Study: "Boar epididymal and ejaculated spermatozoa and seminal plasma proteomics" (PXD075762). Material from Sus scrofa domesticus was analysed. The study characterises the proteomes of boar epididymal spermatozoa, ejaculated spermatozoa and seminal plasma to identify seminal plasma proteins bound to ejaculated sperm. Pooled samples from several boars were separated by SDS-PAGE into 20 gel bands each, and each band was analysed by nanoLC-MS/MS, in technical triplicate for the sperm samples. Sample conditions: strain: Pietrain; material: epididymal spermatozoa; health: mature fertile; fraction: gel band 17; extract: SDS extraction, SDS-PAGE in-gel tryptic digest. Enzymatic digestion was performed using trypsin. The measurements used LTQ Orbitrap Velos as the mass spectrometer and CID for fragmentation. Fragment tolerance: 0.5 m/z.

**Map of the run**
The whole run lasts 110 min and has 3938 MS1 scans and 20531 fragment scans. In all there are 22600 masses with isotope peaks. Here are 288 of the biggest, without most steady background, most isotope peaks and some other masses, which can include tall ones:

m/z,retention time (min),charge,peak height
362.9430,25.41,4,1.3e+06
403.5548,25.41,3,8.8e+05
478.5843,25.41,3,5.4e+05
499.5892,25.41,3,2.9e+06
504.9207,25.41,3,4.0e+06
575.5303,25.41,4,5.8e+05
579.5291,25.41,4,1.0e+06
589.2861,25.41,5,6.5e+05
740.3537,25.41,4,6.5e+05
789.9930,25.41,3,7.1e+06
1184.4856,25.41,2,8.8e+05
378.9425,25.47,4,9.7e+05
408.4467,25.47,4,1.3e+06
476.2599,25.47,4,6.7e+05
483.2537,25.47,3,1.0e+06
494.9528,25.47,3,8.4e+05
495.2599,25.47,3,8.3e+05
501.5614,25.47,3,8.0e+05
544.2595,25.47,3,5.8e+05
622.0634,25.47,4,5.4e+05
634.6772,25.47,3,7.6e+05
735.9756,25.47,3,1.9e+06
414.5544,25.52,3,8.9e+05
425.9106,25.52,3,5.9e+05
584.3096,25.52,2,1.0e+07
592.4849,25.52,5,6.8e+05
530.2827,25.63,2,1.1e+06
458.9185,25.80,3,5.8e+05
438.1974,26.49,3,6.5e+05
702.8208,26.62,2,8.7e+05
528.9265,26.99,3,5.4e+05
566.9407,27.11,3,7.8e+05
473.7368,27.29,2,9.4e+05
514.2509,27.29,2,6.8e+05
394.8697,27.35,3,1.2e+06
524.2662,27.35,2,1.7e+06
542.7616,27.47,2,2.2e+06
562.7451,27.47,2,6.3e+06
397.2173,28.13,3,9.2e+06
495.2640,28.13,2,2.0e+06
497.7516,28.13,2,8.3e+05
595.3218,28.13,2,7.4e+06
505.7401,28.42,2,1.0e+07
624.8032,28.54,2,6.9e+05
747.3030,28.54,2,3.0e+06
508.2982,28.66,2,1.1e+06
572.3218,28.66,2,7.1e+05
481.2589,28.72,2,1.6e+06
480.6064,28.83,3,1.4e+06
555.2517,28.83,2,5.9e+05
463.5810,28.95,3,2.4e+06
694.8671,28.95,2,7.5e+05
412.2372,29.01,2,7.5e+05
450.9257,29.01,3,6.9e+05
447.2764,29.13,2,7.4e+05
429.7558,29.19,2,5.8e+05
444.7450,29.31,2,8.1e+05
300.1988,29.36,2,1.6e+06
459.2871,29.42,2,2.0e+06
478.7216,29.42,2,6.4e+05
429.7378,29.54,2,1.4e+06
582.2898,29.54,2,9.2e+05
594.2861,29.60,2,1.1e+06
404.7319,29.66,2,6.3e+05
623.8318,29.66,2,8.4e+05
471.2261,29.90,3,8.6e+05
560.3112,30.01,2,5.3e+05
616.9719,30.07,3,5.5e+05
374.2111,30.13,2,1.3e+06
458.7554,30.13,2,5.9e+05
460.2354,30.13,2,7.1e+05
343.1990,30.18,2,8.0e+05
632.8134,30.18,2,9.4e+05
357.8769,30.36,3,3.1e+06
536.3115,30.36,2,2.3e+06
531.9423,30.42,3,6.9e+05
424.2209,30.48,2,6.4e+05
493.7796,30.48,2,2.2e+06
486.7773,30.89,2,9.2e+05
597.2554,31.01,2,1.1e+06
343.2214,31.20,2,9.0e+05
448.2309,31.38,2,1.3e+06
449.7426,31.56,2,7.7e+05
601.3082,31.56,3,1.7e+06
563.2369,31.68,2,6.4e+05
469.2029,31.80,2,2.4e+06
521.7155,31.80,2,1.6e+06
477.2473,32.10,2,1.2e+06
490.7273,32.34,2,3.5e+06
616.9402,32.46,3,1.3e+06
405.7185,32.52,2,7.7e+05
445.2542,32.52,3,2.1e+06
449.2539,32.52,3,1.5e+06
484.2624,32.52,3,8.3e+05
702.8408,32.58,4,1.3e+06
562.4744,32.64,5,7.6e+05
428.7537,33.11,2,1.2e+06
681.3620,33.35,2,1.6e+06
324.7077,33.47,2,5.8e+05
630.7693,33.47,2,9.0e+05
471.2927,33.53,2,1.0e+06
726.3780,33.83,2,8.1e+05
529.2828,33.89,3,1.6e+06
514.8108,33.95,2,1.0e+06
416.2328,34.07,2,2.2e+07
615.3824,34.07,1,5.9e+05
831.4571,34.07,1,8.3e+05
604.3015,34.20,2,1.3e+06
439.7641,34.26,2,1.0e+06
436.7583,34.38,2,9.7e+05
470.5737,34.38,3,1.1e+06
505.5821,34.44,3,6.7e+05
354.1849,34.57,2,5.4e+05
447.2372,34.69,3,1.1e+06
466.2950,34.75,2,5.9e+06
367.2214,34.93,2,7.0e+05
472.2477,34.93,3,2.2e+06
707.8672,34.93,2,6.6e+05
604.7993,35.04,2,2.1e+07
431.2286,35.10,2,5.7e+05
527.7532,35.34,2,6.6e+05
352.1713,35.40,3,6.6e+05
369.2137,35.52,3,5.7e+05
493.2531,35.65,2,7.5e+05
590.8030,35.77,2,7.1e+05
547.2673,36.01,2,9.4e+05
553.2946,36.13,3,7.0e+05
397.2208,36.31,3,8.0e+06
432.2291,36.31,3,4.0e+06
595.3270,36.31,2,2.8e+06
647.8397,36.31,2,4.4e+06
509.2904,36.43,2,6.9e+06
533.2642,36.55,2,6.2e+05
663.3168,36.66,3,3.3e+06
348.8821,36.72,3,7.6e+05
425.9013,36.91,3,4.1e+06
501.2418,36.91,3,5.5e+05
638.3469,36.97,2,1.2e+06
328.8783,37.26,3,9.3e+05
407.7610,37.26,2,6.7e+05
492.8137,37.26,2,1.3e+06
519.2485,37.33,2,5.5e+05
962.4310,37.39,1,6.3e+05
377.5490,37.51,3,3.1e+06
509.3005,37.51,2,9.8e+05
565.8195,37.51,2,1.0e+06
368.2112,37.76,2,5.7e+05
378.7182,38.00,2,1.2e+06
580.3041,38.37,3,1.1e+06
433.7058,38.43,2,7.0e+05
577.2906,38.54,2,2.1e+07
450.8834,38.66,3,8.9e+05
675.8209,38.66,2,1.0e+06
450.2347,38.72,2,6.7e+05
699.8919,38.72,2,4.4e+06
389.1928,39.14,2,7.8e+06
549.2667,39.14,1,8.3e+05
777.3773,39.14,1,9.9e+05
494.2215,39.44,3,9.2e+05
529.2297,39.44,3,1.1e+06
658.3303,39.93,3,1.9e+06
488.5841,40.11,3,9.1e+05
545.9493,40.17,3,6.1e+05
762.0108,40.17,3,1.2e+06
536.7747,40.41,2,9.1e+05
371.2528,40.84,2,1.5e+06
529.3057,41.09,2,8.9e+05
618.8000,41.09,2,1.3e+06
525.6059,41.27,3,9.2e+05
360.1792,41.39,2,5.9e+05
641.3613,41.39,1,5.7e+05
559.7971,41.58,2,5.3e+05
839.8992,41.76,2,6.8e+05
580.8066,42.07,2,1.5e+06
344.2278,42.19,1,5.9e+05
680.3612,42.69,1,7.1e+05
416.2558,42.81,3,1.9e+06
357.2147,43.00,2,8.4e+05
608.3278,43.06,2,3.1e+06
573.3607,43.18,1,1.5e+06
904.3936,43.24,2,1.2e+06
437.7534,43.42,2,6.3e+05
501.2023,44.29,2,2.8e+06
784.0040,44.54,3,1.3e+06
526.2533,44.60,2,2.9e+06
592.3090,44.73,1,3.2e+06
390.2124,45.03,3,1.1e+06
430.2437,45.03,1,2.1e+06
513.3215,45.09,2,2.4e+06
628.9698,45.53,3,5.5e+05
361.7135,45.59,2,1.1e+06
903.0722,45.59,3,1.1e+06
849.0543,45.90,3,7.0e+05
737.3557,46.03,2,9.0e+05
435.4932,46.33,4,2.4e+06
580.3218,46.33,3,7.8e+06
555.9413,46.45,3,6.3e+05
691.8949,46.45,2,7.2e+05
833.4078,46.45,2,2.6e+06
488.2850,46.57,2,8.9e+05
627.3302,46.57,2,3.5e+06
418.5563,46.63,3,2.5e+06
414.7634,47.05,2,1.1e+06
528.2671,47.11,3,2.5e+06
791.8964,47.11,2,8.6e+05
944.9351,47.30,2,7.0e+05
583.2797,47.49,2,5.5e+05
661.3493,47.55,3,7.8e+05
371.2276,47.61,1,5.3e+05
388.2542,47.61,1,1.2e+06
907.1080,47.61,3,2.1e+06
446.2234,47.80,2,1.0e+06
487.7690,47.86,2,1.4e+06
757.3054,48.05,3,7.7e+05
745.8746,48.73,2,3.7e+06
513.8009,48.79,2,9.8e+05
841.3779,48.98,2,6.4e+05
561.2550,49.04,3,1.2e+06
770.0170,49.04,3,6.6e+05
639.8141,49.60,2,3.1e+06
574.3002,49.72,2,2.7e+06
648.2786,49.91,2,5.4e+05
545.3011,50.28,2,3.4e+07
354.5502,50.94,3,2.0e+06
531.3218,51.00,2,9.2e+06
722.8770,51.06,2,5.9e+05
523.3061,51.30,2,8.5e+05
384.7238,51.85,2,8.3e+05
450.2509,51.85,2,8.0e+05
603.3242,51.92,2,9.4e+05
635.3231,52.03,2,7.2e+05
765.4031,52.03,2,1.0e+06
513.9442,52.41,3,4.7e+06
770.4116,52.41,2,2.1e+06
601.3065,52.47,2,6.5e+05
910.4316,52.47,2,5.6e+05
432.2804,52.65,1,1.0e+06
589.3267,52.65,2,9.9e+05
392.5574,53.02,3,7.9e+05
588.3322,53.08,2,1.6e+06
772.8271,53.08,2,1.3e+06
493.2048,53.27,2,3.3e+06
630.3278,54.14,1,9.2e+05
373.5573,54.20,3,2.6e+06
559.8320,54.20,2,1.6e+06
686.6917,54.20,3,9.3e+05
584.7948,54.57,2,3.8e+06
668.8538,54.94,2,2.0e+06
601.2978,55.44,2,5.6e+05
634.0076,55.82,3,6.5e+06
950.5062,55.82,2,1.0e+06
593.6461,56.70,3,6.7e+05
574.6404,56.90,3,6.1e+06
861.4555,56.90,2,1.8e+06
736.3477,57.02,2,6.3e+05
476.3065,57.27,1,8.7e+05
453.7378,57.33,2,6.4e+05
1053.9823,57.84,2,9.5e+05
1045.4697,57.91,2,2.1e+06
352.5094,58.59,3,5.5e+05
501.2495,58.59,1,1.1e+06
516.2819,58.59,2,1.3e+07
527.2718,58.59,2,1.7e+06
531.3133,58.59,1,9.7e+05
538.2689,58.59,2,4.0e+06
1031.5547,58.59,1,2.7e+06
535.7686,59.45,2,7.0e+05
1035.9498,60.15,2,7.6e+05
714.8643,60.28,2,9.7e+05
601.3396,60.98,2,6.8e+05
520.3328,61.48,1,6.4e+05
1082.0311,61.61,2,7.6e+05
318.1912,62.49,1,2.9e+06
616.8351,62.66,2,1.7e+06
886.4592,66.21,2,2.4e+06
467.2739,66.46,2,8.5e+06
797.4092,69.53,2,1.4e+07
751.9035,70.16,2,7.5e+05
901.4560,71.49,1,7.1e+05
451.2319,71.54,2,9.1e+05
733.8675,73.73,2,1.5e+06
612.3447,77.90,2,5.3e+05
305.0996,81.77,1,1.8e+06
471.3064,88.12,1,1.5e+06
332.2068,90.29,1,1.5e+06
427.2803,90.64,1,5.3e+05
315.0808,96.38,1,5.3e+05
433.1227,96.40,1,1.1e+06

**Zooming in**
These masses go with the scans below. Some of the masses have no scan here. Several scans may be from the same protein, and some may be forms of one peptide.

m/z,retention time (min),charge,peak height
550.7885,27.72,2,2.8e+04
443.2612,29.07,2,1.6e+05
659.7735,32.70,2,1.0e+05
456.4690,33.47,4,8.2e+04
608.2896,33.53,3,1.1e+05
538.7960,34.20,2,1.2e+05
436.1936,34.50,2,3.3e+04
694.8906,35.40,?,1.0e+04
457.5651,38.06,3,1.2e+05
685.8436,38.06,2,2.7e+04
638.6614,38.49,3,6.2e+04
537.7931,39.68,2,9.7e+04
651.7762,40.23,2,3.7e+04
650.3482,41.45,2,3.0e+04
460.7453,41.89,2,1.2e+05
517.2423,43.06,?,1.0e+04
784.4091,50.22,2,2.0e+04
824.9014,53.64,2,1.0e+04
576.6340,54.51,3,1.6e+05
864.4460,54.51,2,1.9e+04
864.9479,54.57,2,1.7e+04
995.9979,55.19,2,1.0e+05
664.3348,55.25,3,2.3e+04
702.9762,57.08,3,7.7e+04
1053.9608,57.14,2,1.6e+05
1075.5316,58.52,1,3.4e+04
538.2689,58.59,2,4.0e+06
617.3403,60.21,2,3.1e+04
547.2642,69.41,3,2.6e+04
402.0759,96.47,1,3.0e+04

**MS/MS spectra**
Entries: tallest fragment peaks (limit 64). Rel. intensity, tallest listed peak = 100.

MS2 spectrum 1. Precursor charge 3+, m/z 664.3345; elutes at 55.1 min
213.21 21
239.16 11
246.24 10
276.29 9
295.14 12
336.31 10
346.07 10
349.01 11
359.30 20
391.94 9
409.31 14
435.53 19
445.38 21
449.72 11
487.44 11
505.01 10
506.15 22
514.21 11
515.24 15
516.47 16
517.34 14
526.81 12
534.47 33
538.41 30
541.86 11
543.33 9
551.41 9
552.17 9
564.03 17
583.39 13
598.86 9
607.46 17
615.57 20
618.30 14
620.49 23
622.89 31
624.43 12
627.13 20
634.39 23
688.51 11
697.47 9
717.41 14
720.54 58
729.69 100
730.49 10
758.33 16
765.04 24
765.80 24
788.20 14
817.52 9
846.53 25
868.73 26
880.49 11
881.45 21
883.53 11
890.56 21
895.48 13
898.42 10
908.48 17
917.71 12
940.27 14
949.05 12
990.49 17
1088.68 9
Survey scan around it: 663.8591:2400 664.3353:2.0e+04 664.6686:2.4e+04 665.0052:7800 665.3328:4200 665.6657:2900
Assigned peaks: 246.24 y2 | 359.30 y3 | 487.44 y4 | 729.69 y13(2+) | 765.04 y14(2+) | 846.53 y15(2+) | 213.21 b2 | 534.47 b5 | 688.51 b7 | 720.54 y13-H2O(2+) | 445.38 b4-H2O | 516.47 b5-H2O | 615.57 y5 or b12(2+)
Possible sequences: {"VLSYAPGPLDTDM(ox)QQIAR": "99%"}
Source protein: Sepiapterin reductase (SPR, A0A480ZCU6)

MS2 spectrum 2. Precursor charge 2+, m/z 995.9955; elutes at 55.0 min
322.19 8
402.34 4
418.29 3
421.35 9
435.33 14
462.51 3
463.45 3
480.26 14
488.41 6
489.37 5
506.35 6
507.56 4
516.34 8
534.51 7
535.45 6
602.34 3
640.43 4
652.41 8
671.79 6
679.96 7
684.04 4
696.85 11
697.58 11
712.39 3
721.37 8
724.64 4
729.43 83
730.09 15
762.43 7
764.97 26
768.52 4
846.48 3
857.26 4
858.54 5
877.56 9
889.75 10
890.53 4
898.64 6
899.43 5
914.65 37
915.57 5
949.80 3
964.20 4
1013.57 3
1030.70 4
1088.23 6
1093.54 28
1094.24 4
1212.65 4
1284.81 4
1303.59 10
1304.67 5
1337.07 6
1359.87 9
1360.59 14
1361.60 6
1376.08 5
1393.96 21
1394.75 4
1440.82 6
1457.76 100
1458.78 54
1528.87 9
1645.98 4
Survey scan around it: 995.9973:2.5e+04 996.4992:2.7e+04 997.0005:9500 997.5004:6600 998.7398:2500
Same neutral mass as scan 1, at another charge and at about the same time. Recurring here: that scan's b5, y13(2+), y14(2+) and y15(2+).
Assigned peaks: 762.43 y6 | 877.56 y7 | 1093.54 y9 | 1303.59 y11 | 652.41 y11(2+) | 1360.59 y12 | 1457.76 y13 | 729.43 y13(2+) | 1528.87 y14 | 764.97 y14(2+) | 846.48 y15(2+) | 889.75 y16(2+) | 534.51 b5 | 898.64 b9 | 1013.57 b10 | 1440.82 y13-NH3 | 516.34 b5-H2O | 435.33 a4 | 506.35 a5 | 1304.67 y11+i | 1361.60 y12+i | 1458.78 y13+i
Possible sequences: {"VLSYAPGPLDTDM(ox)QQIAR": "99%"}
Source protein: Sepiapterin reductase (SPR, A0A480ZCU6)

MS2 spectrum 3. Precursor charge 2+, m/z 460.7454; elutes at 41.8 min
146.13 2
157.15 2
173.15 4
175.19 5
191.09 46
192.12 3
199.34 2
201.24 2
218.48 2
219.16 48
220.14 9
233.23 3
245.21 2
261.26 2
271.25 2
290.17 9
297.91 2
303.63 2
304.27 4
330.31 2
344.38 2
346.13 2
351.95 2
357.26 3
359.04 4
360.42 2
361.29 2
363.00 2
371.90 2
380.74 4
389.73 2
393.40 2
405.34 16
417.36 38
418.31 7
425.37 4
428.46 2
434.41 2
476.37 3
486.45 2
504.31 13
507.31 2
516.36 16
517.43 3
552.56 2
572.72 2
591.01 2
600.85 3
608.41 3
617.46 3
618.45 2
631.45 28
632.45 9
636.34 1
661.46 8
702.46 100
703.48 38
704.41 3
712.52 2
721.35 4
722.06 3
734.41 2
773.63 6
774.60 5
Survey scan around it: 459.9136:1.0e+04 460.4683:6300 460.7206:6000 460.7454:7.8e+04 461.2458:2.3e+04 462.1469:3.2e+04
Assigned peaks: 175.19 y1 | 304.27 y2 | 417.36 y3 | 516.36 y4 | 631.45 y5 | 702.46 y6 | 773.63 y7 | 219.16 b2 | 290.17 b3 | 405.34 b4 | 504.31 b5 | 617.46 b6 | 191.09 a2 | 476.37 a5 | 418.31 y3+i | 517.43 y4+i | 632.45 y5+i | 703.48 y6+i
Possible sequences: {"FAADVLER": "99%"}
Source protein: Zinc finger C2HC-type containing 1B (ZC2HC1B, A0A8D1DCC3)

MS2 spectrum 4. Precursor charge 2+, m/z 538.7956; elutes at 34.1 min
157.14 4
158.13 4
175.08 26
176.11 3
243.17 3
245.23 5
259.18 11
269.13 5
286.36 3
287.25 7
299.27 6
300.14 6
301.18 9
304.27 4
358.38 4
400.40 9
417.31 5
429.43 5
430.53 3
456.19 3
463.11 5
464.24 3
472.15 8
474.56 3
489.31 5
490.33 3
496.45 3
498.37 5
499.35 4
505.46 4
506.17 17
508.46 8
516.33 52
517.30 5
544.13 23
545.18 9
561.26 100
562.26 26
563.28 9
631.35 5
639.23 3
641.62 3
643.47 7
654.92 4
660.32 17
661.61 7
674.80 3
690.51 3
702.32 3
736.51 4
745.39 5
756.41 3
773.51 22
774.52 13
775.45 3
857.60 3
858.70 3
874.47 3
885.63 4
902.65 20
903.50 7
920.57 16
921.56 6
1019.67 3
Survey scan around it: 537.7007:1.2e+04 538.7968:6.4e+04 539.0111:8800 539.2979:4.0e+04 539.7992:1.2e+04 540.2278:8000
Compared with scan 3, this peptide measures about 156.10 Da heavier. Shared peaks include that scan's y1, y3, y4, y5 and y6. Moved by the same mass: scan 3's b4 to 561.26 (b5 here), b5 to 660.32 (b6 here).
Assigned peaks: 175.08 y1 | 417.31 y3 | 516.33 y4 | 631.35 y5 | 702.32 y6 | 920.57 y8 | 561.26 b5 | 660.32 b6 | 902.65 b8 | 157.14 y1-H2O | 400.40 y3-NH3 | 498.37 y4-H2O | 544.13 b5-NH3 | 643.47 b6-NH3 | 885.63 b8-NH3 | 773.51 y7 or b7 | 517.30 y4+i | 545.18 b5-NH3+i | 562.26 b5+i | 921.56 y8+i
Possible sequences: {"RFAADVLER": "99%"}
Source protein: Zinc finger C2HC-type containing 1B (ZC2HC1B, A0A8D1DCC3)

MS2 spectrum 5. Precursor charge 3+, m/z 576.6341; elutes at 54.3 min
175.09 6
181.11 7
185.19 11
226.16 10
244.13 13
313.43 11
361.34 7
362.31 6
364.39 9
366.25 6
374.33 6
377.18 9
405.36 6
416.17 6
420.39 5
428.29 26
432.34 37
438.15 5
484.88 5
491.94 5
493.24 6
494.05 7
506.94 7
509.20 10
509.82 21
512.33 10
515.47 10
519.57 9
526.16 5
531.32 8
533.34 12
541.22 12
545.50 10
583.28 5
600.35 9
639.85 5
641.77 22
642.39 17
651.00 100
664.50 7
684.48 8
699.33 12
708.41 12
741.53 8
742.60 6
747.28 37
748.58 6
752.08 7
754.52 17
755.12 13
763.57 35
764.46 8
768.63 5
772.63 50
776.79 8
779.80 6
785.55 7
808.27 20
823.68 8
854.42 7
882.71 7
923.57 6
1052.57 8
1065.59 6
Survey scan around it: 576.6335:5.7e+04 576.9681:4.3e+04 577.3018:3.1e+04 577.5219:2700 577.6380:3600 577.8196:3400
Assigned peaks: 175.09 y1 | 361.34 y2 | 432.34 y3 | 747.28 y5 | 374.33 y5(2+) | 509.82 y8(2+) | 651.00 y11(2+) | 708.41 y12(2+) | 772.63 y13(2+) | 515.47 y13(3+) | 808.27 y14(2+) | 185.19 b2 | 428.29 b4 | 684.48 b13(2+) | 763.57 y13-H2O(2+) | 639.85 b12-H2O(2+)
Possible sequences: {"IAQDPKGLGTWEAWR": "99%"}
Source protein: Sperm acrosome membrane-associated protein 3 (SPACA3, A0A8D0NQ40)

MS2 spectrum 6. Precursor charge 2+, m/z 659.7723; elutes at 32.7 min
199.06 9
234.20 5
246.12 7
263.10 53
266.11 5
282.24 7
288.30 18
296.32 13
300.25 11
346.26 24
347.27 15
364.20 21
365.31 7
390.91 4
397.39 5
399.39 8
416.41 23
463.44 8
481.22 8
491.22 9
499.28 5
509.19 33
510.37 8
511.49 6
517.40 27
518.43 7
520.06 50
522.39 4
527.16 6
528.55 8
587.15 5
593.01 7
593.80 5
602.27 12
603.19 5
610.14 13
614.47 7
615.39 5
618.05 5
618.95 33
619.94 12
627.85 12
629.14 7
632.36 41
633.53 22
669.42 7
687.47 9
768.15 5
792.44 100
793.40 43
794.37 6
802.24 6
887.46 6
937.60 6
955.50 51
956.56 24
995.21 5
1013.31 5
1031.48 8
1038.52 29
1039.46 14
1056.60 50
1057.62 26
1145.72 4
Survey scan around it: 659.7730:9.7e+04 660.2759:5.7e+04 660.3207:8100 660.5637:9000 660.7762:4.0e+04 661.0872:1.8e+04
Assigned peaks: 288.30 y2 | 416.41 y3 | 517.40 y4 | 632.36 y5 | 792.44 y6 | 955.50 y7 | 1056.60 y8 | 602.27 y9(2+) | 263.10 b2 | 364.20 b3 | 527.16 b4 | 802.24 b6 | 1031.48 b8 | 399.39 y3-NH3 | 614.47 y5-H2O | 937.60 y7-H2O | 1038.52 y8-H2O | 520.06 y8-H2O(2+) | 246.12 b2-NH3 | 346.26 b3-H2O | 509.19 b4-H2O | 669.42 b5-H2O | 1013.31 b8-H2O | 365.31 b3+i | 510.37 b4-H2O+i | 518.43 y4+i | 633.53 y5+i | 793.40 y6+i | 956.56 y7+i | 1039.46 y8-H2O+i | 1057.62 y8+i
Possible sequences: {"DM(ox)TYC(cam)DTQLR": "99%"}
Source protein: Cytosolic 5'-nucleotidase 1B (LOC100516797, A0A4X1U7R5)

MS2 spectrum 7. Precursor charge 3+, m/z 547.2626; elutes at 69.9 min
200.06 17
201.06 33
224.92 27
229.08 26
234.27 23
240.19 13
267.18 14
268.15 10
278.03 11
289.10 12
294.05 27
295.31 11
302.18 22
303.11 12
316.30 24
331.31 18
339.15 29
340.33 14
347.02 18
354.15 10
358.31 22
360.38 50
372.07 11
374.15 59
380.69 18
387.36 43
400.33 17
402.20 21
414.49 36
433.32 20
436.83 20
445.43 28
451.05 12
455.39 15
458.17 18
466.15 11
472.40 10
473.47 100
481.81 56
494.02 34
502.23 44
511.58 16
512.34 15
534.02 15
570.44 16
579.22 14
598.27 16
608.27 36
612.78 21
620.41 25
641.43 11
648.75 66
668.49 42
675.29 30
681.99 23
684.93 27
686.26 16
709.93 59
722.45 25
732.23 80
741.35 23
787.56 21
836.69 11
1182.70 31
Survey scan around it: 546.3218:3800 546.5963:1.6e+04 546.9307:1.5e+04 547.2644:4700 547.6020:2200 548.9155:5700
Assigned peaks: nothing assigned
Possible sequences: unassigned

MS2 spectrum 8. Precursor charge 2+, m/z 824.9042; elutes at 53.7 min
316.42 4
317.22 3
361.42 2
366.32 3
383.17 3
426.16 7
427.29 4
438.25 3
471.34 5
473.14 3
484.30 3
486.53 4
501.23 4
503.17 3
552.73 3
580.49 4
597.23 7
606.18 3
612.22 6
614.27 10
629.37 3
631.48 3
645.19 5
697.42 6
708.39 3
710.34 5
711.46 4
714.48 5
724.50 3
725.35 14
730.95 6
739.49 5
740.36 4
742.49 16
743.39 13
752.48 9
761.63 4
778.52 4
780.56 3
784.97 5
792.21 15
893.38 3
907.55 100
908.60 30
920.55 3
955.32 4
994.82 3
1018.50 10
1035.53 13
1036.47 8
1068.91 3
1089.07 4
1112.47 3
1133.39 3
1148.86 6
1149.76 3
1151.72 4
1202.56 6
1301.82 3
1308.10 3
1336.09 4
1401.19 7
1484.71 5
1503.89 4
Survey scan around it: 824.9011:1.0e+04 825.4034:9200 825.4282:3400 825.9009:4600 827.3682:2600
Assigned peaks: 739.49 y7 | 907.55 y9 | 1035.53 y10 | 1148.86 y11 | 614.27 b5 | 742.49 b6 | 1018.50 y10-NH3 | 484.30 b4-NH3 | 597.23 b5-NH3 | 724.50 b6-H2O | 725.35 b6-NH3 | 893.38 b8-NH3 | 1112.47 b10-H2O | 1484.71 b14-H2O | 714.48 a6 | 908.60 y9+i | 1036.47 y10+i | 1149.76 y11+i
Possible sequences: {"GQEWLQPAGYDTGVK": "90%"}
Source protein: cysteine--tRNA ligase (CARS2, A0A8D1FZ34)

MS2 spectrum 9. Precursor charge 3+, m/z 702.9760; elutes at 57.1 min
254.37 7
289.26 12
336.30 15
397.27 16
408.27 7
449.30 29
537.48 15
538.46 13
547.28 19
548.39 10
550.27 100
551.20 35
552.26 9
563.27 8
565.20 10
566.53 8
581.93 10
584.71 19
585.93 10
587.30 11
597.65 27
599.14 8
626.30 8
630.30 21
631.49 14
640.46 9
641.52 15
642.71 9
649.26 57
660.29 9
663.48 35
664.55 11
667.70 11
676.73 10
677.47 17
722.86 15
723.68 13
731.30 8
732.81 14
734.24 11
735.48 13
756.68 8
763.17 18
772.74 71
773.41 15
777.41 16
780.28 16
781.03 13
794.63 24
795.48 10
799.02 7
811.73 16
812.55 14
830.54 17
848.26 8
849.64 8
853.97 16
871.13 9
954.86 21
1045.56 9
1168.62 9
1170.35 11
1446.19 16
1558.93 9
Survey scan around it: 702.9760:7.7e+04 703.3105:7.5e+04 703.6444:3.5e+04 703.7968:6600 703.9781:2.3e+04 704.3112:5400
Assigned peaks: 449.30 y3 | 550.27 y4 | 663.48 y5 | 734.24 y6 | 1168.62 y9 | 584.71 y9(2+) | 649.26 y10(2+) | 565.20 b5 | 630.30 b10(2+) | 722.86 b12(2+) | 763.17 y12-H2O(2+) | 547.28 b5-H2O | 289.26 y2 or b3 | 551.20 y4+i | 664.55 y5+i
Possible sequences: {"SNSLYFVQC(cam)C(cam)NAITC(cam)NR": "99%"}
Source protein: UPAR/Ly6 domain-containing protein (A0A8D2C2K2)

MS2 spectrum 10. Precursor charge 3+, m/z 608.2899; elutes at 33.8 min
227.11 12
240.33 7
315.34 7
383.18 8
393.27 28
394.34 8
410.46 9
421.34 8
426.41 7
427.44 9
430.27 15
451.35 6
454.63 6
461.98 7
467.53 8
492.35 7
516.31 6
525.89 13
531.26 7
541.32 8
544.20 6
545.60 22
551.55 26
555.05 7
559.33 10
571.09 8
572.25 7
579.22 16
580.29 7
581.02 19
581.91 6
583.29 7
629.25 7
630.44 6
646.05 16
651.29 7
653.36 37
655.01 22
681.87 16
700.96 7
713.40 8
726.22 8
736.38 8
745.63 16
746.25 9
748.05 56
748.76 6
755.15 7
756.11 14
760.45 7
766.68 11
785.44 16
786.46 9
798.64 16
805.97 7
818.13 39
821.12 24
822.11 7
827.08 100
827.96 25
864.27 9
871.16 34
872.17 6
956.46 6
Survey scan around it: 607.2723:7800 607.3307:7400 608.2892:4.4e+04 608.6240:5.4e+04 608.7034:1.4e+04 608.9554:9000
Assigned peaks: 492.35 y4 | 629.25 y5 | 461.98 y7(2+) | 555.05 y8(2+) | 655.01 y10(2+) | 748.05 y11(2+) | 798.64 y12(2+) | 827.08 y13(2+) | 451.35 b8(2+) | 746.25 b12(2+) | 818.13 y13-H2O(2+)
Possible sequences: {"GLGTWEAWRHHC(cam)QGK": "99%"}
Source protein: Sperm acrosome membrane-associated protein 3 (SPACA3, A0A8D0NQ40)

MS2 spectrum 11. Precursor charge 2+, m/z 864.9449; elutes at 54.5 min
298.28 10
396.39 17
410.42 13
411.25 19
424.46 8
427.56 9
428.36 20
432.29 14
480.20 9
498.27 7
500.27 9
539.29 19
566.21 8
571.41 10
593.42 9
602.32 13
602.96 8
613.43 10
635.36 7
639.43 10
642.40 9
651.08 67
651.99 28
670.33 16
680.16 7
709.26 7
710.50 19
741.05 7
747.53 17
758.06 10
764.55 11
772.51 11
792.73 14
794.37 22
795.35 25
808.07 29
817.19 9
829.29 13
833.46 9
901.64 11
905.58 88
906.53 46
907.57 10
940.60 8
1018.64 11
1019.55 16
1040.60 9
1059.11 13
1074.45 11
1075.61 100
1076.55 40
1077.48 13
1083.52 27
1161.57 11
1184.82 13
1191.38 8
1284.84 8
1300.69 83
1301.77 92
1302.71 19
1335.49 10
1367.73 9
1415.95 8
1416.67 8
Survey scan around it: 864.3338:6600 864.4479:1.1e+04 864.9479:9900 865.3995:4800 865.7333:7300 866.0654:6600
Assigned peaks: 432.29 y3 | 747.53 y5 | 905.58 y7 | 1018.64 y8 | 1075.61 y9 | 602.32 y10(2+) | 1300.69 y11 | 651.08 y11(2+) | 1415.95 y12 | 772.51 y13(2+) | 808.07 y14(2+) | 428.36 b4 | 710.50 b7 | 1367.73 b13 | 411.25 b4-NH3 | 635.36 b6-H2O | 906.53 y7+i | 1076.55 y9+i
Possible sequences: {"IAQDPKGLGTWEAWR with an M+1 precursor": "99%"}
Source protein: Sperm acrosome membrane-associated protein 3 (SPACA3, A0A8D0NQ40)

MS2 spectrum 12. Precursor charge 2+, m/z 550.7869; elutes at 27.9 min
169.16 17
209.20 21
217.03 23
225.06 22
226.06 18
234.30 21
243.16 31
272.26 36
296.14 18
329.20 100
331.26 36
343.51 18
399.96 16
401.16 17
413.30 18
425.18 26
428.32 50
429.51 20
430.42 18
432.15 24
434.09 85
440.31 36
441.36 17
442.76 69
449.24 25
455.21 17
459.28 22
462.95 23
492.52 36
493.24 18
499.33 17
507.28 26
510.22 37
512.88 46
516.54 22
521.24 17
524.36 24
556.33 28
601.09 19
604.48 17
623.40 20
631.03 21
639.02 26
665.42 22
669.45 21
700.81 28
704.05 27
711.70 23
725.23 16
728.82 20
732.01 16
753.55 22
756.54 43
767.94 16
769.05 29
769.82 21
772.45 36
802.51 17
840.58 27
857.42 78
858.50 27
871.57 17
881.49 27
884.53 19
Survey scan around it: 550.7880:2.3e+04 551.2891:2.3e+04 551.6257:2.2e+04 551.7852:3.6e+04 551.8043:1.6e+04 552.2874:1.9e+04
Assigned peaks: 272.26 y2 | 329.20 y3 | 428.32 y4 | 556.33 y5 | 669.45 y6 | 756.54 y7 | 884.53 y8 | 442.76 y8(2+) | 507.28 y9(2+) | 217.03 b2 | 432.15 b4 | 772.45 b7 | 429.51 y4+i
Possible sequences: {"SEQSLQVGPR": "99%"}
Source protein: Pyruvate kinase (PKM, A0A8D1R5D2)

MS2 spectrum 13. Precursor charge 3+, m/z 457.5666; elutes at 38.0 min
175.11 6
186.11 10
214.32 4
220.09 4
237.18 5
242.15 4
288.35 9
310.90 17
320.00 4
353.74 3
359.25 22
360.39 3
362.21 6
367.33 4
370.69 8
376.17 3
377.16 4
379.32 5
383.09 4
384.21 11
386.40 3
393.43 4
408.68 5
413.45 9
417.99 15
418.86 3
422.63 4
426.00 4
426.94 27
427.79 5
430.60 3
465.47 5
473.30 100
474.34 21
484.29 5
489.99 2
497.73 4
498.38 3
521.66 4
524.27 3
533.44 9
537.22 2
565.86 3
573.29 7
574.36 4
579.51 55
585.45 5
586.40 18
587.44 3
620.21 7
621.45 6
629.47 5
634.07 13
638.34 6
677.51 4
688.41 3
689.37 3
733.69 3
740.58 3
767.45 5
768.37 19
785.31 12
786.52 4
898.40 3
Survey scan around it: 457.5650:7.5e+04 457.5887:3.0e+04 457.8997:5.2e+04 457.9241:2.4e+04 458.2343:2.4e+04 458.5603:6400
Assigned peaks: 175.11 y1 | 288.35 y2 | 359.25 y3 | 473.30 y4 | 586.40 y5 | 367.33 y6(2+) | 638.34 b5 | 785.31 b6 | 898.40 b7 | 376.17 b3-H2O | 377.16 b3-NH3 | 620.21 b5-H2O | 310.90 b5-H2O(2+) | 384.21 b6-H2O(2+) | 533.44 b9-H2O(2+) | 360.39 y3+i | 474.34 y4+i | 587.44 y5+i
Possible sequences: {"QQHEDFINAIR": "99%"}
Source protein: Zinc finger C2HC-type containing 1B (ZC2HC1B, A0A8D1DCC3)

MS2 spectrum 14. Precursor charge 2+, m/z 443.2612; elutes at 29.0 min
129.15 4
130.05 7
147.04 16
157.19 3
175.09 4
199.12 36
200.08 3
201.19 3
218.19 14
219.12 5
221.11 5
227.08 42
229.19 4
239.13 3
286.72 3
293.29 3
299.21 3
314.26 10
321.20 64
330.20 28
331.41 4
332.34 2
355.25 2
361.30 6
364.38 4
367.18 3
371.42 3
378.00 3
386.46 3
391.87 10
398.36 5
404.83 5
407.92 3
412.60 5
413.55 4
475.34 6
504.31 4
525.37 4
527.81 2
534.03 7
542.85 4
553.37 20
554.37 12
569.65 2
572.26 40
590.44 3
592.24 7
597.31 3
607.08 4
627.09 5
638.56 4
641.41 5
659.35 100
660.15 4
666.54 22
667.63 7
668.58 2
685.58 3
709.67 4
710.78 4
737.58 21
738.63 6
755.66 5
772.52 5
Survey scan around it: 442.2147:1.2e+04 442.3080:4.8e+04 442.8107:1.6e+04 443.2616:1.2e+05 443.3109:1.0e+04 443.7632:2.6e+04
Assigned peaks: 175.09 y1 | 361.30 y3 | 475.34 y4 | 572.26 y5 | 659.35 y6 | 330.20 y6(2+) | 772.52 y7 | 227.08 b2 | 314.26 b3 | 525.37 b5 | 641.41 y6-H2O | 321.20 y6-H2O(2+) | 199.12 a2
Possible sequences: {"LLSPNSVR": "99%"}
Source protein: Thioredoxin domain-containing protein 3 (A0A4X1URH2)

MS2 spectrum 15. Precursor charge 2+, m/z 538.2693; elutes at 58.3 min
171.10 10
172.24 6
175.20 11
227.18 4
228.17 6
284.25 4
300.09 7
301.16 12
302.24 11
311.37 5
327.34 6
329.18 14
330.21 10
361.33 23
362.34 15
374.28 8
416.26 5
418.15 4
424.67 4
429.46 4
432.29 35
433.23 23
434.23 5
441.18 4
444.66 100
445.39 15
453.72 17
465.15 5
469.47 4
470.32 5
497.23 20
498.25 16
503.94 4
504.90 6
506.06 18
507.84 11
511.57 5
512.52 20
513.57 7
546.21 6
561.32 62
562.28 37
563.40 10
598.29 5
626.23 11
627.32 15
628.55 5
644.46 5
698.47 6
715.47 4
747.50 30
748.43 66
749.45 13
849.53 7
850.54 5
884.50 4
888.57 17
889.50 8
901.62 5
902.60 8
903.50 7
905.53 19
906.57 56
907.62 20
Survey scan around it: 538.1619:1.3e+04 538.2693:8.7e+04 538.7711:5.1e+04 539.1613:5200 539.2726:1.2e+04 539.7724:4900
Relative to scan 5, the neutral mass is about 652.36 Da lighter. The peaks in common include scan 5's y1, y2, y3, y5 and y5(2+).
Assigned peaks: 175.20 y1 | 361.33 y2 | 432.29 y3 | 561.32 y4 | 747.50 y5 | 374.28 y5(2+) | 905.53 y7 | 171.10 b2 | 228.17 b3 | 329.18 b4 | 644.46 b6 | 715.47 b7 | 901.62 b8 | 311.37 b4-H2O | 497.23 b5-H2O
Possible sequences: {"GLGTWEAWR": "99%"}
Source protein: Sperm acrosome membrane-associated protein 3 (SPACA3, A0A8D0NQ40)

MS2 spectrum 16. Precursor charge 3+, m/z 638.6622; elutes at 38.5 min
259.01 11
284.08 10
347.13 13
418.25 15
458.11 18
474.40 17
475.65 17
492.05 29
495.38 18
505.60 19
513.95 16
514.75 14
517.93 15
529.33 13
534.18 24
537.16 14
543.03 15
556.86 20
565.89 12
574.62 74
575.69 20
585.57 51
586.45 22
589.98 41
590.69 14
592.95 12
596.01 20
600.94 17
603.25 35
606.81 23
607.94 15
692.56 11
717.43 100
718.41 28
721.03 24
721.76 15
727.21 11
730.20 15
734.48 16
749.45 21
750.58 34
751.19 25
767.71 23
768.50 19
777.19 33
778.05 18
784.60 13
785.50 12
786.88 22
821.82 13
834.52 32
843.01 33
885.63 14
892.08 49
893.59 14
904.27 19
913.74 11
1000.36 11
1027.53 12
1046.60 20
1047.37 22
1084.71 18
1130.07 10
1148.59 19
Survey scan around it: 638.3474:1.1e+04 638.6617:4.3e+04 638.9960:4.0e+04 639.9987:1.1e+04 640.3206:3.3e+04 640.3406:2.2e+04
Assigned peaks: 474.40 y4 | 603.25 y5 | 717.43 y6 | 574.62 y10(2+) | 692.56 y12(2+) | 843.01 y15(2+) | 893.59 y16(2+) | 1027.53 b10 | 1084.71 b11 | 543.03 b11(2+) | 721.03 b14(2+) | 834.52 b16(2+) | 749.45 b8-H2O | 718.41 y6+i
Possible sequences: {"AGTITSHVPYGINQ(deam)KVNN": "70%", "AGTITSHVPYGINQKVN(deam)N": "15%", "AGTITSHVPYGIN(deam)QKVNN": "5%", "AGTITSHVPYGINQKVNN(deam)": "5%"}
Source protein: Cytosolic 5'-nucleotidase 1B (LOC100516797, A0A4X1U7R5)

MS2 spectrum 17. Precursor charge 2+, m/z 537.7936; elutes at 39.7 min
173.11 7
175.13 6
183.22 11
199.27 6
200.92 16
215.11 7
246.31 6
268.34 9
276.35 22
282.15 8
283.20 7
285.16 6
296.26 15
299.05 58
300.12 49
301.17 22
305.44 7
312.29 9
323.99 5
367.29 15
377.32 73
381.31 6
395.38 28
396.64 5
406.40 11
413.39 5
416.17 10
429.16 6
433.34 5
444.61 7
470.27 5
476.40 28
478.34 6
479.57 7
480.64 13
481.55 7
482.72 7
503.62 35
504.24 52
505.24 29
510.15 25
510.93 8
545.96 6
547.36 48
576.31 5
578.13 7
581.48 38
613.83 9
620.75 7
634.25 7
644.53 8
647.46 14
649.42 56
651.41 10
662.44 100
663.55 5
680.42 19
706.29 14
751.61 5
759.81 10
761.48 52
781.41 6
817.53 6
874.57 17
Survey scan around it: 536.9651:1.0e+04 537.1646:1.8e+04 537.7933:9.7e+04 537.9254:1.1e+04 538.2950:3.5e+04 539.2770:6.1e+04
Assigned peaks: 175.13 y1 | 276.35 y2 | 377.32 y3 | 476.40 y4 | 547.36 y5 | 662.44 y6 | 761.48 y7 | 381.31 y7(2+) | 874.57 y8 | 413.39 b4 | 183.22 b2-H2O | 296.26 b3-H2O | 395.38 b4-H2O | 680.42 b7-H2O | 781.41 b8-H2O | 173.11 a2 | 663.55 y6+i
Possible sequences: {"EAIVDAVTTR": "99%"}
Source protein: Cilia- and flagella-associated protein 45 (CFAP45, A0A480NP79)

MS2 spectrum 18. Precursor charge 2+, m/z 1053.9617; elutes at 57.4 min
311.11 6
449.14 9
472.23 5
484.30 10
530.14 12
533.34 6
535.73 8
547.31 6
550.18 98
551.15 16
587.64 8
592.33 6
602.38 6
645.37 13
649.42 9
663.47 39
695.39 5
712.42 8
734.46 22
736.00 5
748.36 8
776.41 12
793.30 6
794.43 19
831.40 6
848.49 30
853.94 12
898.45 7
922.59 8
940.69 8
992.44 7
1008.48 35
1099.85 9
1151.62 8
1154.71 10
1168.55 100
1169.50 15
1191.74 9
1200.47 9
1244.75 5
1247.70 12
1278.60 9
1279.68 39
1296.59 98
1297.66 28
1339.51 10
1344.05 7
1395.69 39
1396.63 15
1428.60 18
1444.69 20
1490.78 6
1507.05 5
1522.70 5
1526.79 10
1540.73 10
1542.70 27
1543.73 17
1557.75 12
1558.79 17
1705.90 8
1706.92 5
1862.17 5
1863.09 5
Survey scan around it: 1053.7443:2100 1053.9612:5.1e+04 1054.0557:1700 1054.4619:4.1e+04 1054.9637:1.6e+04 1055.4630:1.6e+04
Same neutral mass as scan 9, at another charge and at about the same time. Shared peaks include that scan's y3, y4, y5, y6 and y9.
Assigned peaks: 449.14 y3 | 550.18 y4 | 663.47 y5 | 734.46 y6 | 848.49 y7 | 1008.48 y8 | 1168.55 y9 | 1296.59 y10 | 1395.69 y11 | 1542.70 y12 | 1705.90 y13 | 712.42 b6 | 1444.69 b12 | 1557.75 b13 | 533.34 y4-NH3 | 645.37 y5-H2O | 831.40 y7-NH3 | 1278.60 y10-H2O | 547.31 b5-H2O | 695.39 b6-NH3 | 794.43 b7-NH3 | 922.59 b8-NH3 | 1540.73 b13-NH3 | 551.15 y4+i | 1169.50 y9+i | 1297.66 y10+i | 1396.63 y11+i | 1543.73 y12+i | 1706.92 y13+i
Possible sequences: {"SNSLYFVQC(cam)C(cam)NAITC(cam)NR": "99%"}
Source protein: UPAR/Ly6 domain-containing protein (A0A8D2C2K2)

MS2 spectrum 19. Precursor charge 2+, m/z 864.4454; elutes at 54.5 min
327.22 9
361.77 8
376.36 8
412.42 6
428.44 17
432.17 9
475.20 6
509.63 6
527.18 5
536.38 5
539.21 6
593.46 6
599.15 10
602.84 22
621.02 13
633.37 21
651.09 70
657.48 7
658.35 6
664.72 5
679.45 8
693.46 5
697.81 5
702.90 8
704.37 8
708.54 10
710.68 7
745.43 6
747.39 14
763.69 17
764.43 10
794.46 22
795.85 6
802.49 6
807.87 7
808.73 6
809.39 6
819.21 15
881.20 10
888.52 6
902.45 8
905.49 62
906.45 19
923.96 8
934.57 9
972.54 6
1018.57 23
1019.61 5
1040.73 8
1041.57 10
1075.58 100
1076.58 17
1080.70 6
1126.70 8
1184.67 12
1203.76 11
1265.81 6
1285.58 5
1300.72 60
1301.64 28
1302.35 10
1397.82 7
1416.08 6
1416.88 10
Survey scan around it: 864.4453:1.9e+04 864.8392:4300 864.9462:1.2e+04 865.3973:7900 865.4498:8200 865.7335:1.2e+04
Same neutral mass as scan 5, in a different charge state and at about the same time. The peaks in common include that scan's b4, y3, y5, y11(2+), y12(2+) and y14(2+).
Assigned peaks: 432.17 y3 | 747.39 y5 | 905.49 y7 | 1018.57 y8 | 1075.58 y9 | 1203.76 y10 | 1300.72 y11 | 651.09 y11(2+) | 708.54 y12(2+) | 807.87 y14(2+) | 428.44 b4 | 888.52 y7-NH3 | 1397.82 y12-H2O | 693.46 b7-NH3 | 906.45 y7+i | 1019.61 y8+i | 1076.58 y9+i | 1301.64 y11+i
Possible sequences: {"IAQDPKGLGTWEAWR": "99%"}
Source protein: Sperm acrosome membrane-associated protein 3 (SPACA3, A0A8D0NQ40)

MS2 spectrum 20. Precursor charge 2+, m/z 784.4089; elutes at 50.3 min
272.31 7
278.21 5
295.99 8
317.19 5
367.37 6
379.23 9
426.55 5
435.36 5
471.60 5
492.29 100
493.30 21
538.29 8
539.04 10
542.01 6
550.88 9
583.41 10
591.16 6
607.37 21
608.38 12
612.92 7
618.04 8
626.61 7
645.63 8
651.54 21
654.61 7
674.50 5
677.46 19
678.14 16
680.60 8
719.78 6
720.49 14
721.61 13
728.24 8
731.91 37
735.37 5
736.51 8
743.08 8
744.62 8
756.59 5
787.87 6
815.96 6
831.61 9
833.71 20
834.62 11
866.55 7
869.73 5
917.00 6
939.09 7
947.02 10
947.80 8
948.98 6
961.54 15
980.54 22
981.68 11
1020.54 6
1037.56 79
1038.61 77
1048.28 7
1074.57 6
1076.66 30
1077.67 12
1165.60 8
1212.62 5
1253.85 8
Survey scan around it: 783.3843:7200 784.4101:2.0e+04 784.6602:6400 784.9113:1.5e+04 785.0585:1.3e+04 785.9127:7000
Assigned peaks: 272.31 y2 | 435.36 y3 | 492.29 y4 | 607.37 y5 | 720.49 y6 | 980.54 y8 | 1037.56 y9 | 1165.60 y10 | 583.41 y10(2+) | 677.46 y12(2+) | 735.37 b7 | 961.54 b9 | 1076.66 b10 | 539.04 b10(2+) | 1020.54 y9-NH3 | 618.04 y11-H2O(2+) | 493.30 y4+i | 981.68 y8+i | 1077.67 b10+i
Possible sequences: {"VDTSKGFLIDGYPR": "99%"}
Source protein: Adenylate kinase isoenzyme 1 (AK1, P00571)

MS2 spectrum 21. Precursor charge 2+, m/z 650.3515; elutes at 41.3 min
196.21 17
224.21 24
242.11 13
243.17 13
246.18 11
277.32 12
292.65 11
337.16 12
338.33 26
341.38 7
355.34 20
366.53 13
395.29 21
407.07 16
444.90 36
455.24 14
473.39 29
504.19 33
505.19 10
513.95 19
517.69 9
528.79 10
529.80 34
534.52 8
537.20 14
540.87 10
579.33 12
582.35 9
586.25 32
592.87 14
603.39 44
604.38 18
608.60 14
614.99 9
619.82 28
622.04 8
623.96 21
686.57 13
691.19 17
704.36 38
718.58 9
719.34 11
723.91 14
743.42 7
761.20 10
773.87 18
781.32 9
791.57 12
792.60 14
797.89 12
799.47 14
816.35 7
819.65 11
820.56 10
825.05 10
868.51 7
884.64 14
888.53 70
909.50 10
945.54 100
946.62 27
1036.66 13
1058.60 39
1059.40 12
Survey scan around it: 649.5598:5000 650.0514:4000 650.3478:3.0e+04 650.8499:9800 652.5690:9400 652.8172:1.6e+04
Assigned peaks: 246.18 y2 | 504.19 y4 | 603.39 y5 | 704.36 y6 | 791.57 y7 | 888.53 y8 | 444.90 y8(2+) | 945.54 y9 | 473.39 y9(2+) | 1058.60 y10 | 529.80 y10(2+) | 242.11 b2 | 355.34 b3 | 224.21 b2-H2O | 338.33 b3-NH3 | 395.29 b4-NH3 | 579.33 b6-NH3 | 1036.66 b10-H2O | 586.25 y11(2+) or y5-NH3 | 505.19 y4+i | 604.38 y5+i | 946.62 y9+i
Possible sequences: {"QLIGPSTVEEAR": "99%"}
Source protein: Thioredoxin domain-containing protein 3 (A0A4X1URH2)

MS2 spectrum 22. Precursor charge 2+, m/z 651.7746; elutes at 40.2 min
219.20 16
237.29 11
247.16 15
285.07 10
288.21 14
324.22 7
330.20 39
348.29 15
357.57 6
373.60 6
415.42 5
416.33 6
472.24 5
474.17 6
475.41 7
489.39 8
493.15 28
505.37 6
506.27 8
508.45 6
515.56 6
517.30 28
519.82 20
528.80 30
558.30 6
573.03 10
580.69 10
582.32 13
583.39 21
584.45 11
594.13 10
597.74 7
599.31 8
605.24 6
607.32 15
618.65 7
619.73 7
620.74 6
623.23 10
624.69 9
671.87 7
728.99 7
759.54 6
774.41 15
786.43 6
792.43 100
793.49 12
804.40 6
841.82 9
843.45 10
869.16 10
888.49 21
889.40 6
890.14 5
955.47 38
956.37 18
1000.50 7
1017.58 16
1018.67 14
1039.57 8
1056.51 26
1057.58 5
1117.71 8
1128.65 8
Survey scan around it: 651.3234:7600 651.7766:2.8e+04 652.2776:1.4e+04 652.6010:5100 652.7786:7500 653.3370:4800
Against scan 6, this peptide measures about 16.00 Da lighter. Shared peaks include scan 6's y2, y3, y4, y6, y7 and y8. Moved by the same mass: scan 6's b2 to 247.16, b3 to 348.29, b6 to 786.43.
Assigned peaks: 288.21 y2 | 416.33 y3 | 517.30 y4 | 792.43 y6 | 955.47 y7 | 1056.51 y8 | 528.80 y8(2+) | 247.16 b2 | 348.29 b3 | 786.43 b6 | 774.41 y6-H2O | 1039.57 y8-NH3 | 519.82 y8-H2O(2+) | 330.20 b3-H2O | 493.15 b4-H2O | 219.20 a2 | 793.49 y6+i | 956.37 y7+i | 1057.58 y8+i
Possible sequences: {"DMTYC(cam)DTQLR": "99%"}
Source protein: Cytosolic 5'-nucleotidase 1B (LOC100516797, A0A4X1U7R5)

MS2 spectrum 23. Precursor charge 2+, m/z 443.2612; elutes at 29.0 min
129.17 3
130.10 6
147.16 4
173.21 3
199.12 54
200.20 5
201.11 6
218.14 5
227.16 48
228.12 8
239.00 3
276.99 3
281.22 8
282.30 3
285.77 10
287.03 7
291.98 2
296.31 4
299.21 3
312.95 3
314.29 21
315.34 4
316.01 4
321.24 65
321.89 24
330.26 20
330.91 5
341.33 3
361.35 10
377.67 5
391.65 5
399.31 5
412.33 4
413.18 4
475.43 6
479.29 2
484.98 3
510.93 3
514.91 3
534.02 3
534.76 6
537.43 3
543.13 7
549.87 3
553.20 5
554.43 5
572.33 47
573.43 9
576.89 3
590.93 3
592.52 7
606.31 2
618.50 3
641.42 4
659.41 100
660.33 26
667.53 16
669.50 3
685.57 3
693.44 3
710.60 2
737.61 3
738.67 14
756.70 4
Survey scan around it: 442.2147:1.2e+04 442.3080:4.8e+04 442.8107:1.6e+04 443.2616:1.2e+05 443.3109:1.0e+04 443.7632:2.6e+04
The same precursor as scan 14 and at about the same time. The peaks in common include that scan's b2, b3, y3, y4, y5, y6 and y6(2+).
Assigned peaks: 361.35 y3 | 475.43 y4 | 572.33 y5 | 659.41 y6 | 330.26 y6(2+) | 227.16 b2 | 314.29 b3 | 554.43 y5-H2O | 641.42 y6-H2O | 321.24 y6-H2O(2+) | 296.31 b3-H2O | 693.44 b7-H2O | 199.12 a2 | 573.43 y5+i | 660.33 y6+i
Possible sequences: {"LLSPNSVR": "95%"}
Source protein: Thioredoxin domain-containing protein 3 (A0A4X1URH2)

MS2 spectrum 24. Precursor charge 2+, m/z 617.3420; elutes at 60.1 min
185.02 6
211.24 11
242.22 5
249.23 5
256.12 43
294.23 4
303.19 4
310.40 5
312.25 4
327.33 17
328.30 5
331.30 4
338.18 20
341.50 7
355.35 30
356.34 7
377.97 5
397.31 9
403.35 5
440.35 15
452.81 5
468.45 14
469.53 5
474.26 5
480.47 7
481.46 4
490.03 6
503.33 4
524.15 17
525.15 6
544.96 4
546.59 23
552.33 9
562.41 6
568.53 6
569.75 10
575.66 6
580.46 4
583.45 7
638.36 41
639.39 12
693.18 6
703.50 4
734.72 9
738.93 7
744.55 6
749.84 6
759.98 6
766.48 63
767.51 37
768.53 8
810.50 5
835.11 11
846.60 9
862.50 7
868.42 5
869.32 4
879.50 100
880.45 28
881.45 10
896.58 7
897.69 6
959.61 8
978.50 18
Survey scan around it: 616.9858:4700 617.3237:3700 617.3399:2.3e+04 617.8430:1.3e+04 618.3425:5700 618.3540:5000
Assigned peaks: 338.18 y2 | 524.15 y3 | 638.36 y4 | 766.48 y5 | 879.50 y6 | 978.50 y7 | 546.59 y8(2+) | 256.12 b3 | 355.35 b4 | 468.45 b5 | 896.58 b8 | 862.50 y6-NH3 | 327.33 a4 | 440.35 y6(2+) or a5 | 356.34 b4+i | 469.53 b5+i | 525.15 y3+i | 639.39 y4+i | 767.51 y5+i | 880.45 y6+i
Possible sequences: {"AALVIQNWYR": "99%"}
Source protein: Serine/threonine-protein phosphatase with EF-hands (PPEF1, A0A8D1HS82)

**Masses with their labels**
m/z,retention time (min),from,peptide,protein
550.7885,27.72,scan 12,SEQSLQVGPR,PKM
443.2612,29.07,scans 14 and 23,LLSPNSVR,Thioredoxin domain-containing protein 3 (A0A4X1URH2)
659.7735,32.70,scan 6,DM(ox)TYC(cam)DTQLR,Cytosolic 5'-nucleotidase 1B (A0A4X1U7R5)
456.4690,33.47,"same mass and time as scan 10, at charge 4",GLGTWEAWRHHC(cam)QGK,SPACA3
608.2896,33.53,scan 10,GLGTWEAWRHHC(cam)QGK,SPACA3
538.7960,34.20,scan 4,RFAADVLER,ZC2HC1B
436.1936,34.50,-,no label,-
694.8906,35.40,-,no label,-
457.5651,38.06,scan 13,QQHEDFINAIR,ZC2HC1B
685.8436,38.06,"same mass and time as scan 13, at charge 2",QQHEDFINAIR,ZC2HC1B
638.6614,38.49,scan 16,AGTITSHVPYGINQ(deam)KVNN (site uncertain),Cytosolic 5'-nucleotidase 1B (A0A4X1U7R5)
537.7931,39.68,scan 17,EAIVDAVTTR,CFAP45
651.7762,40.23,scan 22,DMTYC(cam)DTQLR,Cytosolic 5'-nucleotidase 1B (A0A4X1U7R5)
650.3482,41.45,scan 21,QLIGPSTVEEAR,Thioredoxin domain-containing protein 3 (A0A4X1URH2)
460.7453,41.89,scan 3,FAADVLER,ZC2HC1B
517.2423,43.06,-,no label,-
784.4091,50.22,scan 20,VDTSKGFLIDGYPR,AK1
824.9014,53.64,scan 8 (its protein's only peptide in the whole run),GQEWLQPAGYDTGVK,CARS2 (rests on one peptide)
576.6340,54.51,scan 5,IAQDPKGLGTWEAWR,SPACA3
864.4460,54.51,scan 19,IAQDPKGLGTWEAWR,SPACA3
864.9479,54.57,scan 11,IAQDPKGLGTWEAWR with an M+1 precursor,SPACA3
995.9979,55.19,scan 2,VLSYAPGPLDTDM(ox)QQIAR,SPR
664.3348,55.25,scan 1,VLSYAPGPLDTDM(ox)QQIAR,SPR
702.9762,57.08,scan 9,SNSLYFVQC(cam)C(cam)NAITC(cam)NR,UPAR/Ly6 domain-containing protein (A0A8D2C2K2)
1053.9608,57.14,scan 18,SNSLYFVQC(cam)C(cam)NAITC(cam)NR,UPAR/Ly6 domain-containing protein (A0A8D2C2K2)
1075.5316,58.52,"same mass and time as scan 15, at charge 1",GLGTWEAWR,SPACA3
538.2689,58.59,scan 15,GLGTWEAWR,SPACA3
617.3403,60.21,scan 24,AALVIQNWYR,PPEF1
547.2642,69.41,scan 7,no label,-
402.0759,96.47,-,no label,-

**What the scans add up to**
- Scans 3, 4 and 13: 3 peptides of Zinc finger C2HC-type containing 1B (ZC2HC1B, A0A8D1DCC3). These scans cover residues 24-32 and 81-91 of its 221 residues.
- Scans 5, 10, 11, 15 and 19: 3 peptides of Sperm acrosome membrane-associated protein 3 (SPACA3, A0A8D0NQ40). These scans cover residues 132-152 of its 163 residues.
- Scans 6, 16 and 22: 2 peptides of Cytosolic 5'-nucleotidase 1B (LOC100516797, A0A4X1U7R5). These scans cover residues 476-485 and 614-631 of its 631 residues.
- Scans 14, 21 and 23: 2 peptides of Thioredoxin domain-containing protein 3 (A0A4X1URH2). These scans cover residues 394-405 and 541-548 of its 588 residues.